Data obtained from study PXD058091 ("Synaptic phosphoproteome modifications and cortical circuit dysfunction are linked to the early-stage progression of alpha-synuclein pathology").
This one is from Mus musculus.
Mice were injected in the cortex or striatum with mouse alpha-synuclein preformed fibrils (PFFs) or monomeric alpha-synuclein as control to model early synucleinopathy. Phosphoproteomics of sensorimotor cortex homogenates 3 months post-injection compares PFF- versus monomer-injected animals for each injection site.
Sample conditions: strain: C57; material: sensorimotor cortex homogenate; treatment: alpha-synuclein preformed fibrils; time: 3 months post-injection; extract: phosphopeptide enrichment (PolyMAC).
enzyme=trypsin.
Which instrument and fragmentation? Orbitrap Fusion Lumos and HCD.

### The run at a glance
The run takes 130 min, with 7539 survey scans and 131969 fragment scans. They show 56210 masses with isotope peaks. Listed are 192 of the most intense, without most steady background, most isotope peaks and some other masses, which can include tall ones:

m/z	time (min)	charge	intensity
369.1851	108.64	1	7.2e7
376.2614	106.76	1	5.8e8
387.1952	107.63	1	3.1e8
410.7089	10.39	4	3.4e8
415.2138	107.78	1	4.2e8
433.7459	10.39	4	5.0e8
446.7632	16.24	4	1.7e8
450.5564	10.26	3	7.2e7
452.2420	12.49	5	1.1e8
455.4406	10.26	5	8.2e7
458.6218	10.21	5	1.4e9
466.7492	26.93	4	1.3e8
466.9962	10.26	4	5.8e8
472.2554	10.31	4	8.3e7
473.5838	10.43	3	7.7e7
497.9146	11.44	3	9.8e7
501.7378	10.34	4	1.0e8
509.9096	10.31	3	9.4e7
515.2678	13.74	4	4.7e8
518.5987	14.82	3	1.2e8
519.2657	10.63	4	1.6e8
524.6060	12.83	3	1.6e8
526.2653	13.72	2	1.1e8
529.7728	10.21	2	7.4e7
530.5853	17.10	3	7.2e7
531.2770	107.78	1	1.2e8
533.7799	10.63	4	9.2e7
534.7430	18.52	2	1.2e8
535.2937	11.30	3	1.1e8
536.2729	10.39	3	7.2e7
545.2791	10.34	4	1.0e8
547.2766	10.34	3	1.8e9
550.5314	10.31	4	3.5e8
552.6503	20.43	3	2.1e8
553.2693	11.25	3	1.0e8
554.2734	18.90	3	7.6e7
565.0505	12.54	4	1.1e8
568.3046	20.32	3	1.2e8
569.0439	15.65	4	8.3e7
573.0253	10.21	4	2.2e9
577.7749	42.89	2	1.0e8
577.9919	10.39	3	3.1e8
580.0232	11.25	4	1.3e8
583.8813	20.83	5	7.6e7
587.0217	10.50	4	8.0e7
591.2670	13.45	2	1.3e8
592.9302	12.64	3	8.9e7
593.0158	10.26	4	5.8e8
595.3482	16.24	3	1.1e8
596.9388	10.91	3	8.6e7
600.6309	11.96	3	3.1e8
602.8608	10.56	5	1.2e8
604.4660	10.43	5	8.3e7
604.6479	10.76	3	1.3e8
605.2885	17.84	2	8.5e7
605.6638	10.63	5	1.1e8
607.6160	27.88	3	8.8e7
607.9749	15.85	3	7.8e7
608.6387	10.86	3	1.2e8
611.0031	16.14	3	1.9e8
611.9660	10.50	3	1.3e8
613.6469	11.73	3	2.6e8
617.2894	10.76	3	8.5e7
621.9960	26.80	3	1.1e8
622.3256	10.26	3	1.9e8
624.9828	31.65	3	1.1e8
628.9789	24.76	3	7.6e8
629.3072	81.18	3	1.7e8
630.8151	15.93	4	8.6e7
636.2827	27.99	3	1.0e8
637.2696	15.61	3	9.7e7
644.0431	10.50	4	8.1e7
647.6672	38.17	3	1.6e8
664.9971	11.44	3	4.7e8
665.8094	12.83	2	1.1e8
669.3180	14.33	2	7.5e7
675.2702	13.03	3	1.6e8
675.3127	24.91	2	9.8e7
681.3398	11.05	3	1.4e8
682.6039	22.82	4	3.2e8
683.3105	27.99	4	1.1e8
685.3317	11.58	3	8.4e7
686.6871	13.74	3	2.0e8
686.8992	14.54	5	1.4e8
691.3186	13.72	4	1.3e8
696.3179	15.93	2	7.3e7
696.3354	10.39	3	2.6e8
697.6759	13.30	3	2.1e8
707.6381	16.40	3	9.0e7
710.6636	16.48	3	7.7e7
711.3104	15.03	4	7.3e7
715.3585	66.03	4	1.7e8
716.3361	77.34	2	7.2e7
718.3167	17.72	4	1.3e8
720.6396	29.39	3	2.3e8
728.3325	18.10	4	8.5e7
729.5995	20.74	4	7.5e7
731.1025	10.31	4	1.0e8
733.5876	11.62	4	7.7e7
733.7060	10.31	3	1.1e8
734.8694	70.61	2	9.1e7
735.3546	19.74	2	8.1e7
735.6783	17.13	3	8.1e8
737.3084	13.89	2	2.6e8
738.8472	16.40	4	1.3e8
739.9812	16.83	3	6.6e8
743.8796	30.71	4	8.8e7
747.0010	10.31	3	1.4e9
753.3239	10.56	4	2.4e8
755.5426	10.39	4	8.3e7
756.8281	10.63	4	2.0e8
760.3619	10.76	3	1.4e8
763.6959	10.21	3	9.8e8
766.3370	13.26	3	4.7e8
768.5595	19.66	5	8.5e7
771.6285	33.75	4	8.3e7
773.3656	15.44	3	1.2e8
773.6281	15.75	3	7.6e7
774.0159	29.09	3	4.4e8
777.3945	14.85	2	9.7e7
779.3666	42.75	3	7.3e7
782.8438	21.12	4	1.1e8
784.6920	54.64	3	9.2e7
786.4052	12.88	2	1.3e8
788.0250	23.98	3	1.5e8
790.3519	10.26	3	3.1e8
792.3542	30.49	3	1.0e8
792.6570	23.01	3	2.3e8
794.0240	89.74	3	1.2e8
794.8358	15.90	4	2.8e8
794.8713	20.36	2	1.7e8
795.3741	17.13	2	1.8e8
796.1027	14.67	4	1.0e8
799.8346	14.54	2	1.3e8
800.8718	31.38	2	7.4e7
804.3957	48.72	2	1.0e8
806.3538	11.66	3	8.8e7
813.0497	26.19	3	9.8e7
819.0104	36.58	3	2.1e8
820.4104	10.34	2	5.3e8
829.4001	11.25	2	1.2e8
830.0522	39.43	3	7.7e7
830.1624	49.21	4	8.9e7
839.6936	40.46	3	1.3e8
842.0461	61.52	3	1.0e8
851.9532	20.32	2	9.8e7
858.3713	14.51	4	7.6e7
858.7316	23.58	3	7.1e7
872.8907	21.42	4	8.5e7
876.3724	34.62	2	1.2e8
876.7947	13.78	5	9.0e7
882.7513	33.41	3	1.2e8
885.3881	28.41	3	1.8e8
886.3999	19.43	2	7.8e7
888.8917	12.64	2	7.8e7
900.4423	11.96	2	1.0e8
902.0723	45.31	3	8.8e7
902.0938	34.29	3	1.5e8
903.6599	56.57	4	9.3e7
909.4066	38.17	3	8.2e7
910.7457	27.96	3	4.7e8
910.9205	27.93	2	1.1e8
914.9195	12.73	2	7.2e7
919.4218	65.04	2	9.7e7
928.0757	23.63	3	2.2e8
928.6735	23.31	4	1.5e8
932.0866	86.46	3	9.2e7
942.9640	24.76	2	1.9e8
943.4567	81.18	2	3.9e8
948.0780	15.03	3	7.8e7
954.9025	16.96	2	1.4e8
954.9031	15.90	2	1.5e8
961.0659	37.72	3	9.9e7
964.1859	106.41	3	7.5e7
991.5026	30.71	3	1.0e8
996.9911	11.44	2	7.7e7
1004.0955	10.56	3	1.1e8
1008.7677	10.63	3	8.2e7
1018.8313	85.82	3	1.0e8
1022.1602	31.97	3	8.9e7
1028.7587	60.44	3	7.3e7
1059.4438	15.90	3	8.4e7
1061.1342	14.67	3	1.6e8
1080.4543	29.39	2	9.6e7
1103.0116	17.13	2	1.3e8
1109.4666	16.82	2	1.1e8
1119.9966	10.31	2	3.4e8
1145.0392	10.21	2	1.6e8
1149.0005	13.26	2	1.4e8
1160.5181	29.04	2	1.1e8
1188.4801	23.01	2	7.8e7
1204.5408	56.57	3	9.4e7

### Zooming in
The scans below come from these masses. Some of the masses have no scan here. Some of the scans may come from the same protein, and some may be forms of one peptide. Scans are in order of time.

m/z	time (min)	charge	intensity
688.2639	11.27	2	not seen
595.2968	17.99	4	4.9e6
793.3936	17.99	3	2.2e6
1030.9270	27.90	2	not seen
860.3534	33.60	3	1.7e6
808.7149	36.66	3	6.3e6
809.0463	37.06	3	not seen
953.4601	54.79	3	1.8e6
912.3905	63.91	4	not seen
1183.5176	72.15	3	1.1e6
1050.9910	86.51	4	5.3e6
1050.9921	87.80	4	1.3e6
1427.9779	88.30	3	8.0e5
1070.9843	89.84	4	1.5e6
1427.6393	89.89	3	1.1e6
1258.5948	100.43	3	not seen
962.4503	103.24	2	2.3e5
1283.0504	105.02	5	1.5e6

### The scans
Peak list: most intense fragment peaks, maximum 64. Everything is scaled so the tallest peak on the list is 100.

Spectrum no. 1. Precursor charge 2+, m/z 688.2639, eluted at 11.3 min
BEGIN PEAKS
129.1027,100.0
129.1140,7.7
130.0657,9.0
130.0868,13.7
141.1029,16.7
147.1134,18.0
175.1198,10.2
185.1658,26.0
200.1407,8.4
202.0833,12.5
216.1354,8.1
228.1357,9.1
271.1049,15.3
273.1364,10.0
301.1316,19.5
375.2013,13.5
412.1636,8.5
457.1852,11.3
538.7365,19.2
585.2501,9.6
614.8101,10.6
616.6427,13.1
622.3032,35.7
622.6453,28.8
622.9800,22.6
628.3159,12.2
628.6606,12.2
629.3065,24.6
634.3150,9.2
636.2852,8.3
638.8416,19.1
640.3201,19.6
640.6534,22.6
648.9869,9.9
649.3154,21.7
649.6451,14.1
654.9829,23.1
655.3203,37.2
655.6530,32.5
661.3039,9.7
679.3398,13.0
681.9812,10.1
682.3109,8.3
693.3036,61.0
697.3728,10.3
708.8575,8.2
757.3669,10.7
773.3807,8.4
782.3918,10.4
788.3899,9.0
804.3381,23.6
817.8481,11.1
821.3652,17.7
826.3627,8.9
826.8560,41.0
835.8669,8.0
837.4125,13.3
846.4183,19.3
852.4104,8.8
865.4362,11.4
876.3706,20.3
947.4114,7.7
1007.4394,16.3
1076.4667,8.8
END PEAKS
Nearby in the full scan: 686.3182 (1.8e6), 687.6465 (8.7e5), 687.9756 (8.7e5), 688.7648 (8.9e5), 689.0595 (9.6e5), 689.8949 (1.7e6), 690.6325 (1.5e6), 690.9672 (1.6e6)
Match: SNS[+79.9663]WQGNM[+15.9949]GGNK
Confidence in the match: 0.99
Protein: Disintegrin and metalloproteinase domain-containing protein 22 (Adam22, Q9R1V6)
Fragment ions: 129.10 = y1-H2O, 130.09 = y1-NH3, 147.11 = y1, 202.08 = b2, 271.10 = b3-H3PO4, 375.20 = y4, 457.19 = b4-H3PO4, 538.74 = y10-H3PO4(2+), 585.25 = b5-H3PO4, 629.31 = y7-CH4SO, 636.29 = y6, 693.30 = y7, 757.37 = y8-CH4SO, 804.34 = y8-NH3, 821.37 = y8, 1007.44 = y9, 1076.47 = y10-H3PO4

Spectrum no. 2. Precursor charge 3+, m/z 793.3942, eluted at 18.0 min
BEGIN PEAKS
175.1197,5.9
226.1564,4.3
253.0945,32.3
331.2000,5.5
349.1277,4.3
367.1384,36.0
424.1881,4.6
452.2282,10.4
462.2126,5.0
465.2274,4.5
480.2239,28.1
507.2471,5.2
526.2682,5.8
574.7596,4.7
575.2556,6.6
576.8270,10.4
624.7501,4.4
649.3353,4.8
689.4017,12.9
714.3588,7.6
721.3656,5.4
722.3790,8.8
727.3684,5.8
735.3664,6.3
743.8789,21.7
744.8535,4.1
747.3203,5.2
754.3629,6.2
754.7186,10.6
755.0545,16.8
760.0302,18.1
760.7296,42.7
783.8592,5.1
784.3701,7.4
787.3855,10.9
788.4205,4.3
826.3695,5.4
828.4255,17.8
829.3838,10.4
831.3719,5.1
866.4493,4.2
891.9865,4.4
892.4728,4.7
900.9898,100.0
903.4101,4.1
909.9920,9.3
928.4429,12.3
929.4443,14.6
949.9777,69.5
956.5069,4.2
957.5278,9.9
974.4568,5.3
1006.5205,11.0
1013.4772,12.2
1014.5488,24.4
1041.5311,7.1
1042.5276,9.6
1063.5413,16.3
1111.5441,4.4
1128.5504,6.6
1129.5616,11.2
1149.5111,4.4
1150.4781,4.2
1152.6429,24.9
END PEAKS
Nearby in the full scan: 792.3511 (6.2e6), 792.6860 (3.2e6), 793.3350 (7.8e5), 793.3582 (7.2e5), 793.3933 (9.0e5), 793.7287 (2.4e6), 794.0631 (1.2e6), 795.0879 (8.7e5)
Match: DHNIPQES[+79.9663]PKPVKPQGELER
Confidence in the match: 0.90
Protein: Myosin-10 (Myh10, Q5SV64)
Fragment ions: 175.12 = y1, 226.16 = int. PK, 253.09 = b2, 349.13 = b3-H2O, 367.14 = b3, 452.23 = a4, 462.21 = b4-H2O, 480.22 = b4, 576.83 = y10(2+), 689.40 = y12(2+), 755.05 = y19(3+), 760.73 = parent-H3PO4(3+), 787.39 = parent-H2O(3+), 828.43 = y7, 900.99 = y16-H3PO4(2+), 949.98 = y16(2+), 957.53 = y17-H3PO4(2+), 1006.52 = y17(2+), 1014.55 = y18-H3PO4(2+), 1063.54 = y18(2+), 1128.55 = b10-H3PO4, 1152.64 = y10

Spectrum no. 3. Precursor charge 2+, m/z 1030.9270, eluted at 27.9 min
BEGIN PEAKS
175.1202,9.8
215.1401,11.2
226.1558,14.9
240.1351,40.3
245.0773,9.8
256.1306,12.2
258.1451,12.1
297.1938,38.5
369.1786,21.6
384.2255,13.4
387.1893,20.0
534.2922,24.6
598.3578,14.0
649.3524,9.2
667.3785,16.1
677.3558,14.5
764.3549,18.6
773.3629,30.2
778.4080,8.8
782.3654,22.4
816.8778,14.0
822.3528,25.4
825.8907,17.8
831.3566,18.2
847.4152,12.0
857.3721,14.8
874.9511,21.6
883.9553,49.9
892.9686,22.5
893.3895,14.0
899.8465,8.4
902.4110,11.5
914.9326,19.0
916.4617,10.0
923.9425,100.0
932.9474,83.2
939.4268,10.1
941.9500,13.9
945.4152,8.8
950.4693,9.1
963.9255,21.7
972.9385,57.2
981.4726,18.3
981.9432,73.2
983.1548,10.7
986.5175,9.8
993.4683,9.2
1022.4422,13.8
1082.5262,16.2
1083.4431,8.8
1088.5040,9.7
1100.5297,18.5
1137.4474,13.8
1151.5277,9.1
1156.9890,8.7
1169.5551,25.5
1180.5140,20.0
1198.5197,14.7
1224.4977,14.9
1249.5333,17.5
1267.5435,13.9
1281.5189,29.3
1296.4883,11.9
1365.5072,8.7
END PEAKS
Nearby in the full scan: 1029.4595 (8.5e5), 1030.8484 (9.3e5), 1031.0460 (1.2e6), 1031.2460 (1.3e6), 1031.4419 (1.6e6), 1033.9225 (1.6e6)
Match: TLSPAKS[+79.9663]PSS[+79.9663]S[+79.9663]TGSIASSR
Confidence in the match: 0.65
Runners-up: TLSPAKS[+79.9663]PS[+79.9663]SS[+79.9663]TGSIASSR (confidence 0.15)
Protein: Disintegrin and metalloproteinase domain-containing protein 22 (Adam22, Q9R1V6)
Fragment ions under the best match: 175.12 = y1, 215.14 = b2, 598.36 = b6, 667.38 = b7-H3PO4, 677.36 = y7, 778.41 = y8, 831.36 = y16-H3PO4(2+), 945.42 = y9, 981.94 = parent-H3PO4(2+), 1198.52 = y12-H3PO4, 1296.49 = y12, 1365.51 = y13-H3PO4

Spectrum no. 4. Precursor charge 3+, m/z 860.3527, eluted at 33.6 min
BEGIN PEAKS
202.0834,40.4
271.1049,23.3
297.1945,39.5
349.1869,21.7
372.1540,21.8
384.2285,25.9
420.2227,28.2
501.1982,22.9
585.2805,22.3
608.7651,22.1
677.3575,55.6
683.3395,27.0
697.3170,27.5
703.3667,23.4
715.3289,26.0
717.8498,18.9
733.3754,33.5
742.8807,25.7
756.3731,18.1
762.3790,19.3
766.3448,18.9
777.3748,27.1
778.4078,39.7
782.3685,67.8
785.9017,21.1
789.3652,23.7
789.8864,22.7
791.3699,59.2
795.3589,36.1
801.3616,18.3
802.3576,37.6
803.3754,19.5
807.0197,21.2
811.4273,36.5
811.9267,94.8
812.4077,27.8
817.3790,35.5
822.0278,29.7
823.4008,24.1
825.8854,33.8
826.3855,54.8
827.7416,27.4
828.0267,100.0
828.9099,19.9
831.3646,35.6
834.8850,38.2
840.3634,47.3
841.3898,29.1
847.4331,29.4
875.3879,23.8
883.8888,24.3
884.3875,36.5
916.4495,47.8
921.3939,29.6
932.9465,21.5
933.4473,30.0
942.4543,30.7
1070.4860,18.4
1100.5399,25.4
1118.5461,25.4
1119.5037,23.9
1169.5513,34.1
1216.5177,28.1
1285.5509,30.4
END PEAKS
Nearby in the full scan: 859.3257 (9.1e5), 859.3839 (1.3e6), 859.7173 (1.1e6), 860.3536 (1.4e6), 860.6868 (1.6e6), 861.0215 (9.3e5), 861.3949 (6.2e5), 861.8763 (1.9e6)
Match: SNS[+79.9663]TETLSPAKS[+79.9663]PSSS[+79.9663]TGSIASSR
Confidence in the match: 0.65
Runners-up: SNS[+79.9663]TETLSPAKS[+79.9663]PS[+79.9663]SSTGSIASSR (confidence 0.10); SNS[+79.9663]TETLSPAKS[+79.9663]PSS[+79.9663]STGSIASSR (confidence 0.10)
Protein: Disintegrin and metalloproteinase domain-containing protein 22 (Adam22, Q9R1V6)
Fragment ions under the best match: 202.08 = b2, 271.10 = b3-H3PO4, 297.19 = int. PAK, 349.19 = y3, 372.15 = b4-H3PO4, 384.23 = int. SPAK, 420.22 = y4, 501.20 = b5-H3PO4, 608.77 = y12(2+), 677.36 = y7, 715.33 = b7-H3PO4, 778.41 = y8, 791.37 = y16-H3PO4(2+), 802.36 = b8-H3PO4, 831.36 = y16-H2O(2+), 834.89 = y17-H3PO4(2+), 840.36 = y16(2+), 847.43 = y9-H3PO4, 883.89 = y17(2+), 884.39 = y17(2+)+i, 1118.55 = y12-H3PO4, 1216.52 = y12, 1285.55 = y13-H3PO4

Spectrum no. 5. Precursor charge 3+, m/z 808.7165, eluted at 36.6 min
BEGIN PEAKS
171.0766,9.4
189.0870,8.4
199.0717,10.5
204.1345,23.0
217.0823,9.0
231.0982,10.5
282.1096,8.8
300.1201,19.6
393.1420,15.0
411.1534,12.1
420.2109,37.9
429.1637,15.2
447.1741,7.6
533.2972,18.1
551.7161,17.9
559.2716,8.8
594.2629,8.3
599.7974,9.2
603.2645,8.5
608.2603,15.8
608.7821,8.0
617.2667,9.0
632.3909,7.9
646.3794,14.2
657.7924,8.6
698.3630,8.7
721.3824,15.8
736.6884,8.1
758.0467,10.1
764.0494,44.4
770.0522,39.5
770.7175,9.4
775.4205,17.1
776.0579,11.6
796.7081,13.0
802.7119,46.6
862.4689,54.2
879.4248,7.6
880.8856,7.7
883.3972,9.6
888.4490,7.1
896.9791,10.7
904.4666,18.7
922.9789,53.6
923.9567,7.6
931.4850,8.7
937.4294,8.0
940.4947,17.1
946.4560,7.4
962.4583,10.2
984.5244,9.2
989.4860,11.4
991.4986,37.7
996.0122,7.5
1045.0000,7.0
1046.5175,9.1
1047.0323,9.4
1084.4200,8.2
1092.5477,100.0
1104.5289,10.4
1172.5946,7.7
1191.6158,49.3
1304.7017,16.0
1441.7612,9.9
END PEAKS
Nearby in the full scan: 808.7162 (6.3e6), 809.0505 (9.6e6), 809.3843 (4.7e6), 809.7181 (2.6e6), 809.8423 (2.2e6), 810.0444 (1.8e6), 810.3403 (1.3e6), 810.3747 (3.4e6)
Match: ESTESS[+79.9663]PGKHLVTSEELISEGK
Confidence in the match: 0.98
Protein: ADP-sugar pyrophosphatase (Nudt5, Q9JKX6)
Fragment ions: 189.09 = a2, 199.07 = b2-H2O, 204.13 = y2, 217.08 = b2, 231.10 = int. TE, 300.12 = b3-H2O, 420.21 = y4, 429.16 = b4-H2O, 447.17 = b4, 533.30 = y5, 551.72 = b10-H2O(2+), 608.26 = b11-H2O(2+), 617.27 = b11(2+), 632.39 = int. PGKHLV, 646.38 = y6, 657.79 = b12-H2O(2+), 721.38 = y13(2+), 736.69 = y20(3+), 775.42 = y7, 776.06 = parent-H3PO4(3+), 802.71 = parent-H2O(3+), 862.47 = y16(2+), 896.98 = y17-H3PO4(2+), 904.47 = y8, 940.49 = y18-H3PO4(2+), 989.49 = y18(2+), 991.50 = y9, 1045.00 = y19-H2O(2+), 1092.55 = y10, 1104.53 = y20(2+), 1191.62 = y11, 1304.70 = y12, 1441.76 = y13

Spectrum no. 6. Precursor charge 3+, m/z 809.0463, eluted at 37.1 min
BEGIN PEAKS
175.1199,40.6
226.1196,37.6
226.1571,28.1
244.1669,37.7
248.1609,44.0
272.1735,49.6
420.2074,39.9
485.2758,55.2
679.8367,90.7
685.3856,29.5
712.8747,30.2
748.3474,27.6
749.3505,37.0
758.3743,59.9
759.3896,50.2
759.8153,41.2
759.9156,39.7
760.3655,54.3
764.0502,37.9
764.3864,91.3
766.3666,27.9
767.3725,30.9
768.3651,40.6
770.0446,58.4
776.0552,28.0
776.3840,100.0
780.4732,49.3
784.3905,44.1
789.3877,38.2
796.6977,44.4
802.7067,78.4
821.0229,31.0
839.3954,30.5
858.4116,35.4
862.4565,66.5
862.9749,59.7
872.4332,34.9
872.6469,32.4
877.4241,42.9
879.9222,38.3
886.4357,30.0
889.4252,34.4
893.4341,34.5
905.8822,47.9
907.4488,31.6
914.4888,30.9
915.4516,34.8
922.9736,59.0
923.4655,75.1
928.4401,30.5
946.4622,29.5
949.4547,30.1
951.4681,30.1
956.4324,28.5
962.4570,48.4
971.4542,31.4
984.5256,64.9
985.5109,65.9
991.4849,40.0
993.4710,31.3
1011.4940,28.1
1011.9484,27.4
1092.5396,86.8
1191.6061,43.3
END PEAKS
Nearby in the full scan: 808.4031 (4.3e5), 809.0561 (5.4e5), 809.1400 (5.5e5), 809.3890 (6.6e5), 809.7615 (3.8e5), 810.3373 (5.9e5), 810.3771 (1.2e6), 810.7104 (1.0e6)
Match: ESTESS[+79.9663]PGKHLVTSEELISEGK at M+1
Confidence in the match: 0.25
Runners-up: ES[+79.9663]TESSPGKHLVTSEELISEGK at M+1 (confidence 0.15); ESTES[+79.9663]SPGKHLVTSEELISEGK at M+1 (confidence 0.10); EST[+79.9663]ESSPGKHLVTSEELISEGK at M+1 (confidence 0.10)
Protein: ADP-sugar pyrophosphatase (Nudt5, Q9JKX6), if the peptide is right
Fragment ions under the best match: 420.21 = y4, 776.06 = parent-H3PO4(3+), 776.38 = parent-H3PO4(3+)+i, 802.71 = parent-H2O(3+), 862.46 = y16(2+), 991.48 = y9, 1092.54 = y10, 1191.61 = y11

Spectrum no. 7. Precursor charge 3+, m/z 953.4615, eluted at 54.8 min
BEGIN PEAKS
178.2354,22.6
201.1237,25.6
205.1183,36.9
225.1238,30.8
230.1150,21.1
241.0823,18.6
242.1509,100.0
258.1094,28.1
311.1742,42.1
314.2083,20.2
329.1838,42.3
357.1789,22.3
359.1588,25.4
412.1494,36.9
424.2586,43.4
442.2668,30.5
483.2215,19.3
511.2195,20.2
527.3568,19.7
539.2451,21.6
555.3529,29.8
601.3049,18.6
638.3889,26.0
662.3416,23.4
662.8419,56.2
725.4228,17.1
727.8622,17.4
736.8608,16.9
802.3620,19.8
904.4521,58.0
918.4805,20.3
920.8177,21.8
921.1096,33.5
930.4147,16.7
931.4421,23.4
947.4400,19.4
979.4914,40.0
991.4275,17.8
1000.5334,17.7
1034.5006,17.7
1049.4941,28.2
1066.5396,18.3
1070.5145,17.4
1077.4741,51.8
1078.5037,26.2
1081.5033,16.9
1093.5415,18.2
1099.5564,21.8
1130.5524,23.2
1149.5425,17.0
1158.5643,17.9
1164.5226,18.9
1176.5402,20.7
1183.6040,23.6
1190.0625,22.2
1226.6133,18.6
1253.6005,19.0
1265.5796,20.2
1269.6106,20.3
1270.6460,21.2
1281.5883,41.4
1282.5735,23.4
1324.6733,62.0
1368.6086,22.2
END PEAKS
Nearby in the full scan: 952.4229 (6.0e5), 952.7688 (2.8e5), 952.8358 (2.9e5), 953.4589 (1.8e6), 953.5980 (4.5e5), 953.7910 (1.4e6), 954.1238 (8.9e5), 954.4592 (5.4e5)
Match: LQSLLTSQENSSTTSPARNS[+79.9663]LTQEVS
Confidence in the match: 0.70
Runners-up: LQSLLTSQENSSTTSPARNSLT[+79.9663]QEVS (confidence 0.15)
Protein: Complement component receptor 1-like protein (Cr1l, Q64735)
Fragment ions under the best match: 205.12 = y2, 225.12 = b2-NH3, 242.15 = b2, 311.17 = b3-H2O, 314.21 = int. SLL, 329.18 = b3, 357.18 = int. QEV, 359.16 = int. TQE, 424.26 = b4-H2O, 442.27 = b4, 527.36 = a5, 555.35 = b5, 638.39 = b6-H2O, 725.42 = b7-H2O, 947.44 = parent-H2O(3+), 1000.53 = b9, 1099.56 = b21-H3PO4(2+), 1183.60 = b11-H2O, 1190.06 = b22-H2O(2+), 1265.58 = y23(2+), 1270.65 = b12-H2O, 1281.59 = y11, 1368.61 = y12

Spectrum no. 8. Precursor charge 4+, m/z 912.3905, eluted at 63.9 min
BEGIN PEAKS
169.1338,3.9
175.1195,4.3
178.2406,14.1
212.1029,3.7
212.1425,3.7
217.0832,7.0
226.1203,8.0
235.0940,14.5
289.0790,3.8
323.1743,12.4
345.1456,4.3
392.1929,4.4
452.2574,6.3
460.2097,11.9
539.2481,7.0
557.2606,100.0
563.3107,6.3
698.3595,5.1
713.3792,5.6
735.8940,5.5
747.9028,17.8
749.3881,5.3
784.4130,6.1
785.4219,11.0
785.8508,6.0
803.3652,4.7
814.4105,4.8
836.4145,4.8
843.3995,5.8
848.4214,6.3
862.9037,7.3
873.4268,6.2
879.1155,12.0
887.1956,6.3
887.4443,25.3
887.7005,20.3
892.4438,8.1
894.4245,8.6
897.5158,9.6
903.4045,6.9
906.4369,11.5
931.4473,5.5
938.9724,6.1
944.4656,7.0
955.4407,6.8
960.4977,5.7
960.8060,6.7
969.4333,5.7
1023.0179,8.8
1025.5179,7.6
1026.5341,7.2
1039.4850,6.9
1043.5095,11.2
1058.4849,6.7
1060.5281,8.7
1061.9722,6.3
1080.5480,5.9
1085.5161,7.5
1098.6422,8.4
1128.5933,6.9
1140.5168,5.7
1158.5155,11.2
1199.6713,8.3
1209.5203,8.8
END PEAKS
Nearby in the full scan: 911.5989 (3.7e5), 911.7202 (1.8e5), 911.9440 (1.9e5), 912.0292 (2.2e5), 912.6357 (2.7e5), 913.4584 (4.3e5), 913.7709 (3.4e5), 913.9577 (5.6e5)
Match: QLHIEGAS[+79.9663]LELS[+79.9663]DDDTESKTSDVNDTQPPQSE at M+1
Confidence in the match: 0.20
Runners-up: QLHIEGAS[+79.9663]LELSDDDTESKTS[+79.9663]DVNDTQPPQSE at M+1 (confidence 0.10); QLHIEGAS[+79.9663]LELSDDDTES[+79.9663]KTSDVNDTQPPQSE at M+1 (confidence 0.10)
Protein: Myosin-10 (Myh10, Q5SV64), if the peptide is right
Fragment ions under the best match: 217.08 = y2-H2O, 235.09 = y2, 323.17 = int. QPP, 345.15 = y3-H2O, 460.21 = y4, 539.25 = y5-H2O, 557.26 = y5, 749.39 = b7, 785.85 = b14-H3PO4(2+), 1060.53 = b10-H3PO4, 1140.52 = b10-H2O, 1158.52 = b10

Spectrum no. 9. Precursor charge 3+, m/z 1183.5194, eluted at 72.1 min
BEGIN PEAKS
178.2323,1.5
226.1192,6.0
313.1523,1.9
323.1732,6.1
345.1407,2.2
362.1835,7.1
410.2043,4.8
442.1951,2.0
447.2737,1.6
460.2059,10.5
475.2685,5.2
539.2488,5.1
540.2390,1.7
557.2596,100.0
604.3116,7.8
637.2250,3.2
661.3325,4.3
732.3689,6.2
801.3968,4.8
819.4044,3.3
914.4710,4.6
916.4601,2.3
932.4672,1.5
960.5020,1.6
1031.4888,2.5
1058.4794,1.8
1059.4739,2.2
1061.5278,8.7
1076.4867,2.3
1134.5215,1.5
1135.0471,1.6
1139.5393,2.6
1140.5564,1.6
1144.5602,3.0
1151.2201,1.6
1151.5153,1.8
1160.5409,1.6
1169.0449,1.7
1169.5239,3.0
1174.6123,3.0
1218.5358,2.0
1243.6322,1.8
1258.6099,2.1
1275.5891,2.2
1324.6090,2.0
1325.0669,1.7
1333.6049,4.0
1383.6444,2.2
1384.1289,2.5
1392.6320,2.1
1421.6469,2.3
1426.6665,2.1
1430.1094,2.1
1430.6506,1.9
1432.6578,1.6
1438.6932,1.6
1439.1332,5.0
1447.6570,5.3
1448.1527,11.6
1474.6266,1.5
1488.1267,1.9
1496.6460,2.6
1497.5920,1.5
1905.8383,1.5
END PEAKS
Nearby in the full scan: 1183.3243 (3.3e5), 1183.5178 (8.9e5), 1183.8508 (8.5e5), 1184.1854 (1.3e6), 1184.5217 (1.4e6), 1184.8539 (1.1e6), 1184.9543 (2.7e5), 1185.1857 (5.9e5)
Match: [-17.0265]-QLHIEGASLELS[+79.9663]DDDTESKTSDVNDTQPPQSE
Confidence in the match: 0.45
Runners-up: [-17.0265]-QLHIEGASLELSDDDTES[+79.9663]KTSDVNDTQPPQSE (confidence 0.25); [-17.0265]-QLHIEGASLELSDDDTESKTS[+79.9663]DVNDTQPPQSE (confidence 0.15); [-17.0265]-QLHIEGASLELSDDDT[+79.9663]ESKTSDVNDTQPPQSE (confidence 0.10)
Protein: Myosin-10 (Myh10, Q5SV64)
Fragment ions under the best match: 226.12 = int. QP, 313.15 = int. PQS, 323.17 = int. QPP, 345.14 = y3-H2O, 362.18 = b3, 410.20 = b8(2+), 442.20 = y4-H2O, 447.27 = a4, 460.21 = y4, 475.27 = b4, 539.25 = y5-H2O, 557.26 = y5, 604.31 = b5, 661.33 = b6, 732.37 = b7, 801.40 = b8-H2O, 819.40 = b8, 914.47 = b9-H2O, 1061.53 = b10, 1174.61 = b11, 1243.63 = b12-H3PO4, 1275.59 = b24-H3PO4(2+), 1447.66 = b27-H3PO4(2+), 1448.15 = b27-H3PO4(2+)+i, 1488.13 = b27-NH3(2+), 1496.65 = b27(2+), 1905.84 = b18-H3PO4

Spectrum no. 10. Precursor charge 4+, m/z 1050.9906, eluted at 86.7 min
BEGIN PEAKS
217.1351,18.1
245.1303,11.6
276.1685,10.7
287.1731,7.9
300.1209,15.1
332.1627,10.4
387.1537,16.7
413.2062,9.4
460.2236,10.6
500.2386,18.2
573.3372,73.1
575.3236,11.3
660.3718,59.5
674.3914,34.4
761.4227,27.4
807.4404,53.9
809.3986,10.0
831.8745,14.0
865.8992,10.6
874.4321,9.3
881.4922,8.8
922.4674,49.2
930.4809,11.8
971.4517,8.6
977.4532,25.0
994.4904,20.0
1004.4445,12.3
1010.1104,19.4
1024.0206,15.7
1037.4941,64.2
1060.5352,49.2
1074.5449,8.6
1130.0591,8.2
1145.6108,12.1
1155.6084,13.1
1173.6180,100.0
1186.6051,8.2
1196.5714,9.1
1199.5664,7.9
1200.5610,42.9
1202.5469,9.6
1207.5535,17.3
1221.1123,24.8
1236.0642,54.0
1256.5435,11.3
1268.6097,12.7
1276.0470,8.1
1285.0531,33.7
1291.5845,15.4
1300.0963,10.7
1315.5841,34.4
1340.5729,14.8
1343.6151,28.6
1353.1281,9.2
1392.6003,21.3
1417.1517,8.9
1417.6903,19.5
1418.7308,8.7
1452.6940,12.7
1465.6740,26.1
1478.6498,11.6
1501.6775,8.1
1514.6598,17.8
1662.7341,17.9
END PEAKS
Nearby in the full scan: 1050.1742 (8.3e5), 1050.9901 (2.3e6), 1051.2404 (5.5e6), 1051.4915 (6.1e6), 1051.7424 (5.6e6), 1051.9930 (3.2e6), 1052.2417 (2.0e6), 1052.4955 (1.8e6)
Match: VKEFGISPSDIPFSQGGGSRPDLS[+79.9663]PSYDYDDFSPSITR
Confidence in the match: 0.98
Protein: Isoform 1 of Kinesin-like protein KIF2A (Kif2a, P28740-1)
Fragment ions: 217.14 = int. PF-CO, 245.13 = int. PF, 276.17 = y2, 287.17 = y5(2+), 300.12 = int. PSD, 332.16 = int. PFS, 387.15 = int. SPSD, 413.21 = int. PSDI, 460.22 = int. PFSQ, 573.34 = y5, 660.37 = y6, 674.39 = b6, 761.42 = b7, 807.44 = y7, 831.87 = y14(2+), 922.47 = y8, 1010.11 = y27(3+), 1024.02 = b20(2+), 1037.49 = y9, 1060.54 = b10, 1130.06 = b22(2+), 1155.61 = b11-H2O, 1173.62 = b11, 1186.61 = b23(2+), 1200.56 = y10, 1207.55 = y22-H3PO4(2+), 1221.11 = b24-H3PO4(2+), 1236.06 = y23-H3PO4(2+), 1256.54 = y22(2+), 1276.05 = y23-H2O(2+), 1285.05 = y23(2+), 1300.10 = y24-H3PO4(2+), 1315.58 = y11, 1340.57 = y24-NH3(2+), 1343.62 = y25-H3PO4(2+), 1392.60 = y25(2+), 1417.15 = y26-H3PO4(2+), 1465.67 = y27-H3PO4(2+), 1478.65 = y12, 1514.66 = y27(2+), 1662.73 = y14

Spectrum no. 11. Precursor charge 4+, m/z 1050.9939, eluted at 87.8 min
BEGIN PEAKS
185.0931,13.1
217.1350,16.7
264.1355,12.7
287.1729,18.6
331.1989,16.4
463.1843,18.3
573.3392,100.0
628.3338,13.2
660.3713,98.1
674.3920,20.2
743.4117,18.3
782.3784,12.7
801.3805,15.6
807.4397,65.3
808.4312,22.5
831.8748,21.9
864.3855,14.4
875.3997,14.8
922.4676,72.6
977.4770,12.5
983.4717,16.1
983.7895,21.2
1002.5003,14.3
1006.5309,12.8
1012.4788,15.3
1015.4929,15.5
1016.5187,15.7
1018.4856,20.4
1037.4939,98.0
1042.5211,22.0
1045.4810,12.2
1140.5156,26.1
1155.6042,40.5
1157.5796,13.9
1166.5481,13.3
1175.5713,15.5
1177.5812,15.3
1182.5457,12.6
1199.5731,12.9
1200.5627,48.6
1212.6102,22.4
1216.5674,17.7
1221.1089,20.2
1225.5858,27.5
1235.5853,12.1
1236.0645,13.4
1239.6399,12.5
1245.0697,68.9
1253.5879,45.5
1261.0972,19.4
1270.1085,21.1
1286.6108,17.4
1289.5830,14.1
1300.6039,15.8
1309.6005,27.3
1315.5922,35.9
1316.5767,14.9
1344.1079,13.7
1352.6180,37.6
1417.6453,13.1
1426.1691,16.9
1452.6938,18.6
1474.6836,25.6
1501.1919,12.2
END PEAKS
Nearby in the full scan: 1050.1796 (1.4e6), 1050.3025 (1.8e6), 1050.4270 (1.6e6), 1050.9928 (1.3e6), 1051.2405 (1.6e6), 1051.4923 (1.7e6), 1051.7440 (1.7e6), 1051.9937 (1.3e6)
The same precursor as scan 10. A modification may sit on another residue here, which would move the fragments between the two sites. Recurring here: scan 10's y5(2+), y6, y7, y8, y9, y10, y11 and y14(2+).
Match: VKEFGIS[+79.9663]PSDIPFSQGGGSRPDLSPSYDYDDFSPSITR
Confidence in the match: 0.85
Protein: Isoform 1 of Kinesin-like protein KIF2A (Kif2a, P28740-1)
Fragment ions: 185.09 = int. PS, 287.17 = y5(2+), 463.18 = int. PSYD, 573.34 = y5, 660.37 = y6, 674.39 = b6, 743.41 = b7-H3PO4, 807.44 = y7, 831.87 = y14(2+), 875.40 = y15(2+), 922.47 = y8, 1037.49 = y9, 1042.52 = b10-H3PO4, 1140.52 = b10, 1155.60 = b11-H3PO4, 1182.55 = y10-H2O, 1200.56 = y10, 1216.57 = y22(2+), 1221.11 = b24-H3PO4(2+), 1235.59 = b11-H2O, 1236.06 = y23-H2O(2+), 1245.07 = y23(2+), 1253.59 = b11, 1261.10 = b24-H2O(2+), 1270.11 = b24(2+), 1300.60 = y24-NH3(2+), 1315.59 = y11, 1344.11 = y25-NH3(2+), 1352.62 = y25(2+), 1417.65 = y26-NH3(2+), 1426.17 = y26(2+), 1474.68 = y27(2+), 1501.19 = b28(2+)

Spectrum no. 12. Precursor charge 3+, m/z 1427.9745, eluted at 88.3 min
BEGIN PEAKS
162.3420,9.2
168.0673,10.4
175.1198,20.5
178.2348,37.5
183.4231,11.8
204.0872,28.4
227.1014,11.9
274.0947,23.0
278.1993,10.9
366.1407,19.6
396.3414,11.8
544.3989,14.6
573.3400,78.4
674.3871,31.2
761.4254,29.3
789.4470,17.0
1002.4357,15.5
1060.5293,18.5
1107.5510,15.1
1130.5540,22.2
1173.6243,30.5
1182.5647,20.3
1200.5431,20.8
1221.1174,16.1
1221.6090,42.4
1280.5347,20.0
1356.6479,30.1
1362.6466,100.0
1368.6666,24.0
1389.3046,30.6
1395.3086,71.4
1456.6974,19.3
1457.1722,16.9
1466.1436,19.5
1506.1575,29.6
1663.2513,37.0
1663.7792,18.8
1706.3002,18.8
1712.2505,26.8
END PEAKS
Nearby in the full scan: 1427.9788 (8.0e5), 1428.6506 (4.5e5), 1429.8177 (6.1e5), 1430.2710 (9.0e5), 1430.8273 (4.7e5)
Match: VKEFGISPSDIPFSQGGGSRPDLS[+79.9663]PSYDYDDFS[+79.9663]PSITR at M+1
Confidence in the match: 0.60
Runners-up: VKEFGISPSDIPFS[+79.9663]QGGGSRPDLSPSYDYDDFS[+79.9663]PSITR at M+1 (confidence 0.10); VKEFGISPSDIPFSQGGGS[+79.9663]RPDLSPSYDYDDFS[+79.9663]PSITR at M+1 (confidence 0.10)
Protein: Isoform 1 of Kinesin-like protein KIF2A (Kif2a, P28740-1)
Fragment ions under the best match: 175.12 = y1, 573.34 = y5, 674.39 = b6, 761.43 = b7, 1002.44 = y8, 1060.53 = b10, 1173.62 = b11, 1221.12 = b24-H3PO4(2+), 1221.61 = b24-H3PO4(2+)+i, 1280.53 = y10

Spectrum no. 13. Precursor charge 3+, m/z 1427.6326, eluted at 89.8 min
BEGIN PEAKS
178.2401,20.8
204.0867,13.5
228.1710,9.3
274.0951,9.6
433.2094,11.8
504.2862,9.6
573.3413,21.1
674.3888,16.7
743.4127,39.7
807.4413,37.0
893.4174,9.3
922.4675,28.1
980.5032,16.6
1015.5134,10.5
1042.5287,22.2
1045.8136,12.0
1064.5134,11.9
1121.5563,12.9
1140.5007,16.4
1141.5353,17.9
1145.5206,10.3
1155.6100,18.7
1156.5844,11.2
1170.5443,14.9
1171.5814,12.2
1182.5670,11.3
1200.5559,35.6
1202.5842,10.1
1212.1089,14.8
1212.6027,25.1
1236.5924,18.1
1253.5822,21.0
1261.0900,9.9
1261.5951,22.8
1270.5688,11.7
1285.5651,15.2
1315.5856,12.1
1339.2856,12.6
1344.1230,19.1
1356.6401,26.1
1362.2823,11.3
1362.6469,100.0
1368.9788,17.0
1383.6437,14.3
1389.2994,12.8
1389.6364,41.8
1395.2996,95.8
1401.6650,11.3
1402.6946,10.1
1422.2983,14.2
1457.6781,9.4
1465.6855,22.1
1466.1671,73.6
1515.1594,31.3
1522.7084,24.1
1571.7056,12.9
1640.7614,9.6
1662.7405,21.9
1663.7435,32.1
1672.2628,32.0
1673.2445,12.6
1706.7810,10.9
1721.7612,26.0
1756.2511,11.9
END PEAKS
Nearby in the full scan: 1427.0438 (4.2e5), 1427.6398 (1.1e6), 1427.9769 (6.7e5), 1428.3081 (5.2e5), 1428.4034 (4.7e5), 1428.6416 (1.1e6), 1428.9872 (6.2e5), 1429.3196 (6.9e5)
Against scan 11, this peptide measures about 79.93 Da heavier. The peaks in common include that scan's b6, b10, b11, y5, y7, y8, y10 and y11.
Match: VKEFGIS[+79.9663]PSDIPFSQGGGSRPDLS[+79.9663]PSYDYDDFSPSITR
Confidence in the match: 0.60
Runners-up: VKEFGIS[+79.9663]PSDIPFS[+79.9663]QGGGSRPDLSPSYDYDDFSPSITR (confidence 0.15); VKEFGIS[+79.9663]PSDIPFSQGGGS[+79.9663]RPDLSPSYDYDDFSPSITR (confidence 0.10)
Protein: Isoform 1 of Kinesin-like protein KIF2A (Kif2a, P28740-1)
Fragment ions under the best match: 228.17 = b2, 504.29 = b4, 573.34 = y5, 674.39 = b6, 743.41 = b7-H3PO4, 807.44 = y7, 922.47 = y8, 1042.53 = b10-H3PO4, 1140.50 = b10, 1155.61 = b11-H3PO4, 1200.56 = y10, 1253.58 = b11, 1261.09 = b24-H3PO4(2+), 1261.60 = b24-H3PO4(2+)+i, 1315.59 = y11, 1465.69 = y27-H3PO4(2+), 1662.74 = y14, 1663.74 = y30-NH3(2+)

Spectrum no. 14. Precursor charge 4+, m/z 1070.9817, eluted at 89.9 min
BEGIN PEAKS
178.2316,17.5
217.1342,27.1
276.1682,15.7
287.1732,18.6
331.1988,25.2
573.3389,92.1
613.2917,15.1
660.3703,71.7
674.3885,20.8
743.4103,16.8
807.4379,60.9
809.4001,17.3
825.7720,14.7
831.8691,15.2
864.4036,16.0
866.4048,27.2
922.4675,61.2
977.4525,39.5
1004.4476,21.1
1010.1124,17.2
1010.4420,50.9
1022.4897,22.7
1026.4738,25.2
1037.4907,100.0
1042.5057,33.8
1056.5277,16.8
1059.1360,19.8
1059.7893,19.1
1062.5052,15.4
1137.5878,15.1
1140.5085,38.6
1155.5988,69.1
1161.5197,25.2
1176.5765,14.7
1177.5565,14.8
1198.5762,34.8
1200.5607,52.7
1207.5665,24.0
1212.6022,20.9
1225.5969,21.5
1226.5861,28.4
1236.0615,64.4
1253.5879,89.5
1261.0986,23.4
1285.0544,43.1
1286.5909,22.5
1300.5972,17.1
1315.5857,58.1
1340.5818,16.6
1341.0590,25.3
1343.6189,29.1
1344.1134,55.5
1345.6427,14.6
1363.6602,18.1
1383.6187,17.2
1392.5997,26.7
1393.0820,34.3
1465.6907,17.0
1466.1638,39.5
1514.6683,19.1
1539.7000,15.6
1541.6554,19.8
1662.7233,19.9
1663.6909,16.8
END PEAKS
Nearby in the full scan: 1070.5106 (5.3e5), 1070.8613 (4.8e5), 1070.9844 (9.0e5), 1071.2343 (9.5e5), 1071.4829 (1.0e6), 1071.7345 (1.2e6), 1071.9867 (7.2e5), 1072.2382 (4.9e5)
Compared with scan 11, the neutral mass is about 79.95 Da heavier. Shared peaks include that scan's y5(2+), y6, y7, y8, y9, y10, y11 and y14(2+). Moved by the same mass, divided by the ion's charge: that scan's y23(2+) to 1285.05, y25(2+) to 1392.60, y27(2+) to 1514.67.
Match: VKEFGIS[+79.9663]PSDIPFSQGGGSRPDLS[+79.9663]PSYDYDDFSPSITR
Confidence in the match: 0.80
Runners-up: VKEFGIS[+79.9663]PSDIPFSQGGGS[+79.9663]RPDLSPSYDYDDFSPSITR (confidence 0.05)
Protein: Isoform 1 of Kinesin-like protein KIF2A (Kif2a, P28740-1)
Fragment ions under the best match: 276.17 = y2, 287.17 = y5(2+), 573.34 = y5, 660.37 = y6, 674.39 = b6, 743.41 = b7-H3PO4, 807.44 = y7, 831.87 = y14(2+), 922.47 = y8, 1010.11 = y27(3+), 1010.44 = y27(3+)+i, 1037.49 = y9, 1140.51 = b10, 1200.56 = y10, 1225.60 = a11, 1226.59 = b23(2+), 1236.06 = y23-H3PO4(2+), 1253.59 = b11, 1261.10 = b24-H3PO4(2+), 1285.05 = y23(2+), 1315.59 = y11, 1340.58 = y24-NH3(2+), 1343.62 = y25-H3PO4(2+), 1344.11 = y25-H3PO4(2+)+i, 1392.60 = y25(2+), 1514.67 = y27(2+), 1662.72 = y14

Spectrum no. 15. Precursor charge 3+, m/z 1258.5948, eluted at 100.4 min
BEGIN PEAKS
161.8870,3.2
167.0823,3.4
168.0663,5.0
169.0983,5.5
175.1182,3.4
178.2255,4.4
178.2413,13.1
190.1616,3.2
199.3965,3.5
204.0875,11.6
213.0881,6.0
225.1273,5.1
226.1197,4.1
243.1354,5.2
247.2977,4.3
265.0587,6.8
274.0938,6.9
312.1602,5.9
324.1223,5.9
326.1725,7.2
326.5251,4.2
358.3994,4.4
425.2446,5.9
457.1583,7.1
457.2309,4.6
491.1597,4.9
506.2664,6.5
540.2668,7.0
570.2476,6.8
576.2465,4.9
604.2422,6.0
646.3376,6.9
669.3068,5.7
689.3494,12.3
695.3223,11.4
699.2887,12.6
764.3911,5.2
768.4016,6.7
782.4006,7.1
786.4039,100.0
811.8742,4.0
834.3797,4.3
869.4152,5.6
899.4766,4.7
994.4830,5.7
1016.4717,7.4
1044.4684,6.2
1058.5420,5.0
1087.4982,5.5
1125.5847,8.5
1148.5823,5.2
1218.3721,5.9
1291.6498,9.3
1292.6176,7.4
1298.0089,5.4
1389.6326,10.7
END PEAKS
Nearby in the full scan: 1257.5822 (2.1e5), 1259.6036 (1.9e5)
Match: EIDLESIFSLN[+0.9840]PDLVPDEDIEPS[+79.9663]PELPPPSSSSK
Confidence in the match: 0.40
Runners-up: EIDLESIFSLNPDLVPDEDIEPS[+79.9663]PELPPPSSSSK at M+1 (confidence 0.20)
Protein: Isoform 1 of Kinesin-like protein KIF2A (Kif2a, P28740-1) (or a close relative), if the peptide is right
Fragment ions under the best match: 213.09 = int. N[+0.9840]P, 225.13 = b2-H2O, 243.14 = b2, 265.06 = int. PS[+79.9663], 326.17 = int. LN[+0.9840]P, 425.24 = int. PDLV, 457.16 = int. PDED, 491.16 = int. EPS[+79.9663]P, 570.25 = int. PDEDI, 604.24 = int. PS[+79.9663]PEL, 646.34 = y13-H3PO4(2+), 669.31 = b6-H2O, 689.35 = y7, 695.32 = y13(2+), 699.29 = int. PDEDIE, 782.40 = b7-H2O, 786.40 = y8, 1044.47 = y19(2+), 1125.58 = y11, 1291.65 = y13-H3PO4, 1389.63 = y13

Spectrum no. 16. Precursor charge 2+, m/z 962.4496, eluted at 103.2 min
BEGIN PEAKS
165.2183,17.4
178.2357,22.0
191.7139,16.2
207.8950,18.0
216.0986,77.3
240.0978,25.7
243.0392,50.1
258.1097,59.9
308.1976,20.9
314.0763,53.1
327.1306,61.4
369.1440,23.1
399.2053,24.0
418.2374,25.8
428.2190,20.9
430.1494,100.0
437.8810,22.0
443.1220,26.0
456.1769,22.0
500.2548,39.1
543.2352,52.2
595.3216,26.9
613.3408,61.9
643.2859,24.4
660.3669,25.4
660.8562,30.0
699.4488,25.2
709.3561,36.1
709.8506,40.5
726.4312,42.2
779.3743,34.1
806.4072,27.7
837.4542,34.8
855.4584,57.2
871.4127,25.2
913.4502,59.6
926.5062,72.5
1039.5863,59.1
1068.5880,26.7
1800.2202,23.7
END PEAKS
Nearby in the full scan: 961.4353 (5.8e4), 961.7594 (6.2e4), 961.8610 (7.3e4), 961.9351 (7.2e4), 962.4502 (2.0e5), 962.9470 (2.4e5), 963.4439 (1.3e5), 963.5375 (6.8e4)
Match: TPMGLLLEALGQEQEAGS[+79.9663]
Confidence in the match: 0.99
Protein: PRA1 family protein 2 (Praf2, Q9JIG8)
Fragment ions: 216.10 = y3-H3PO4, 240.10 = int. QE-H2O, 243.04 = y2, 258.11 = int. QE, 314.08 = y3, 399.21 = int. PMGL, 428.22 = int. LGQE, 443.12 = y4, 500.25 = b5, 595.32 = b6-H2O, 613.34 = b6, 726.43 = b7, 837.45 = b8-H2O, 855.46 = b8, 913.45 = parent-H3PO4(2+), 926.51 = b9, 1039.59 = b10

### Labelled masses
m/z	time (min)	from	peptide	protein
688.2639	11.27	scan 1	SNS[+79.9663]WQGNM[+15.9949]GGNK	Adam22
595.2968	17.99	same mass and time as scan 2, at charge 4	DHNIPQES[+79.9663]PKPVKPQGELER	Myh10
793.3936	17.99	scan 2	DHNIPQES[+79.9663]PKPVKPQGELER	Myh10
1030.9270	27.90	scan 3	TLSPAKS[+79.9663]PSS[+79.9663]S[+79.9663]TGSIASSR (site uncertain)	Adam22
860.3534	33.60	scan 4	SNS[+79.9663]TETLSPAKS[+79.9663]PSSS[+79.9663]TGSIASSR (site uncertain)	Adam22
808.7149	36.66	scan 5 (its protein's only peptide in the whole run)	ESTESS[+79.9663]PGKHLVTSEELISEGK	Nudt5 (rests on one peptide)
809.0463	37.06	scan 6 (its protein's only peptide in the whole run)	ESTESS[+79.9663]PGKHLVTSEELISEGK at M+1 (only a guess)	Nudt5, if the peptide is right (rests on one peptide)
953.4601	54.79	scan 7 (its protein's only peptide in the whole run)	LQSLLTSQENSSTTSPARNS[+79.9663]LTQEVS (site uncertain)	Cr1l (rests on one peptide)
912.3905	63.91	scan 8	QLHIEGAS[+79.9663]LELS[+79.9663]DDDTESKTSDVNDTQPPQSE at M+1 (only a guess)	Myh10, if the peptide is right
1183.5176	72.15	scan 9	[-17.0265]-QLHIEGASLELS[+79.9663]DDDTESKTSDVNDTQPPQSE (site uncertain)	Myh10
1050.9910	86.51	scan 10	VKEFGISPSDIPFSQGGGSRPDLS[+79.9663]PSYDYDDFSPSITR	Kif2a
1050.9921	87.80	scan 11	VKEFGIS[+79.9663]PSDIPFSQGGGSRPDLSPSYDYDDFSPSITR	Kif2a
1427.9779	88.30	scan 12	VKEFGISPSDIPFSQGGGSRPDLS[+79.9663]PSYDYDDFS[+79.9663]PSITR at M+1 (site uncertain)	Kif2a
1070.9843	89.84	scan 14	VKEFGIS[+79.9663]PSDIPFSQGGGSRPDLS[+79.9663]PSYDYDDFSPSITR (site uncertain)	Kif2a
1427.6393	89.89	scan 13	VKEFGIS[+79.9663]PSDIPFSQGGGSRPDLS[+79.9663]PSYDYDDFSPSITR (site uncertain)	Kif2a
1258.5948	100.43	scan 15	EIDLESIFSLN[+0.9840]PDLVPDEDIEPS[+79.9663]PELPPPSSSSK (only a guess)	Kif2a (or a close relative), if the peptide is right
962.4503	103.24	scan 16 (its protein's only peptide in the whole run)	TPMGLLLEALGQEQEAGS[+79.9663]	Praf2 (rests on one peptide)
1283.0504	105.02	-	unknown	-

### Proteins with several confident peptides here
- Scans 1, 3 and 4: 3 peptides of Disintegrin and metalloproteinase domain-containing protein 22 (Adam22, Q9R1V6). These scans cover residues 830-841 and 853-876 of its 904 residues.
- Scans 2 and 9: 2 peptides of Myosin-10 (Myh10, Q5SV64). These scans cover residues 207-226 and 1976-2007 of its 2007 residues. Scan 8 may belong here too.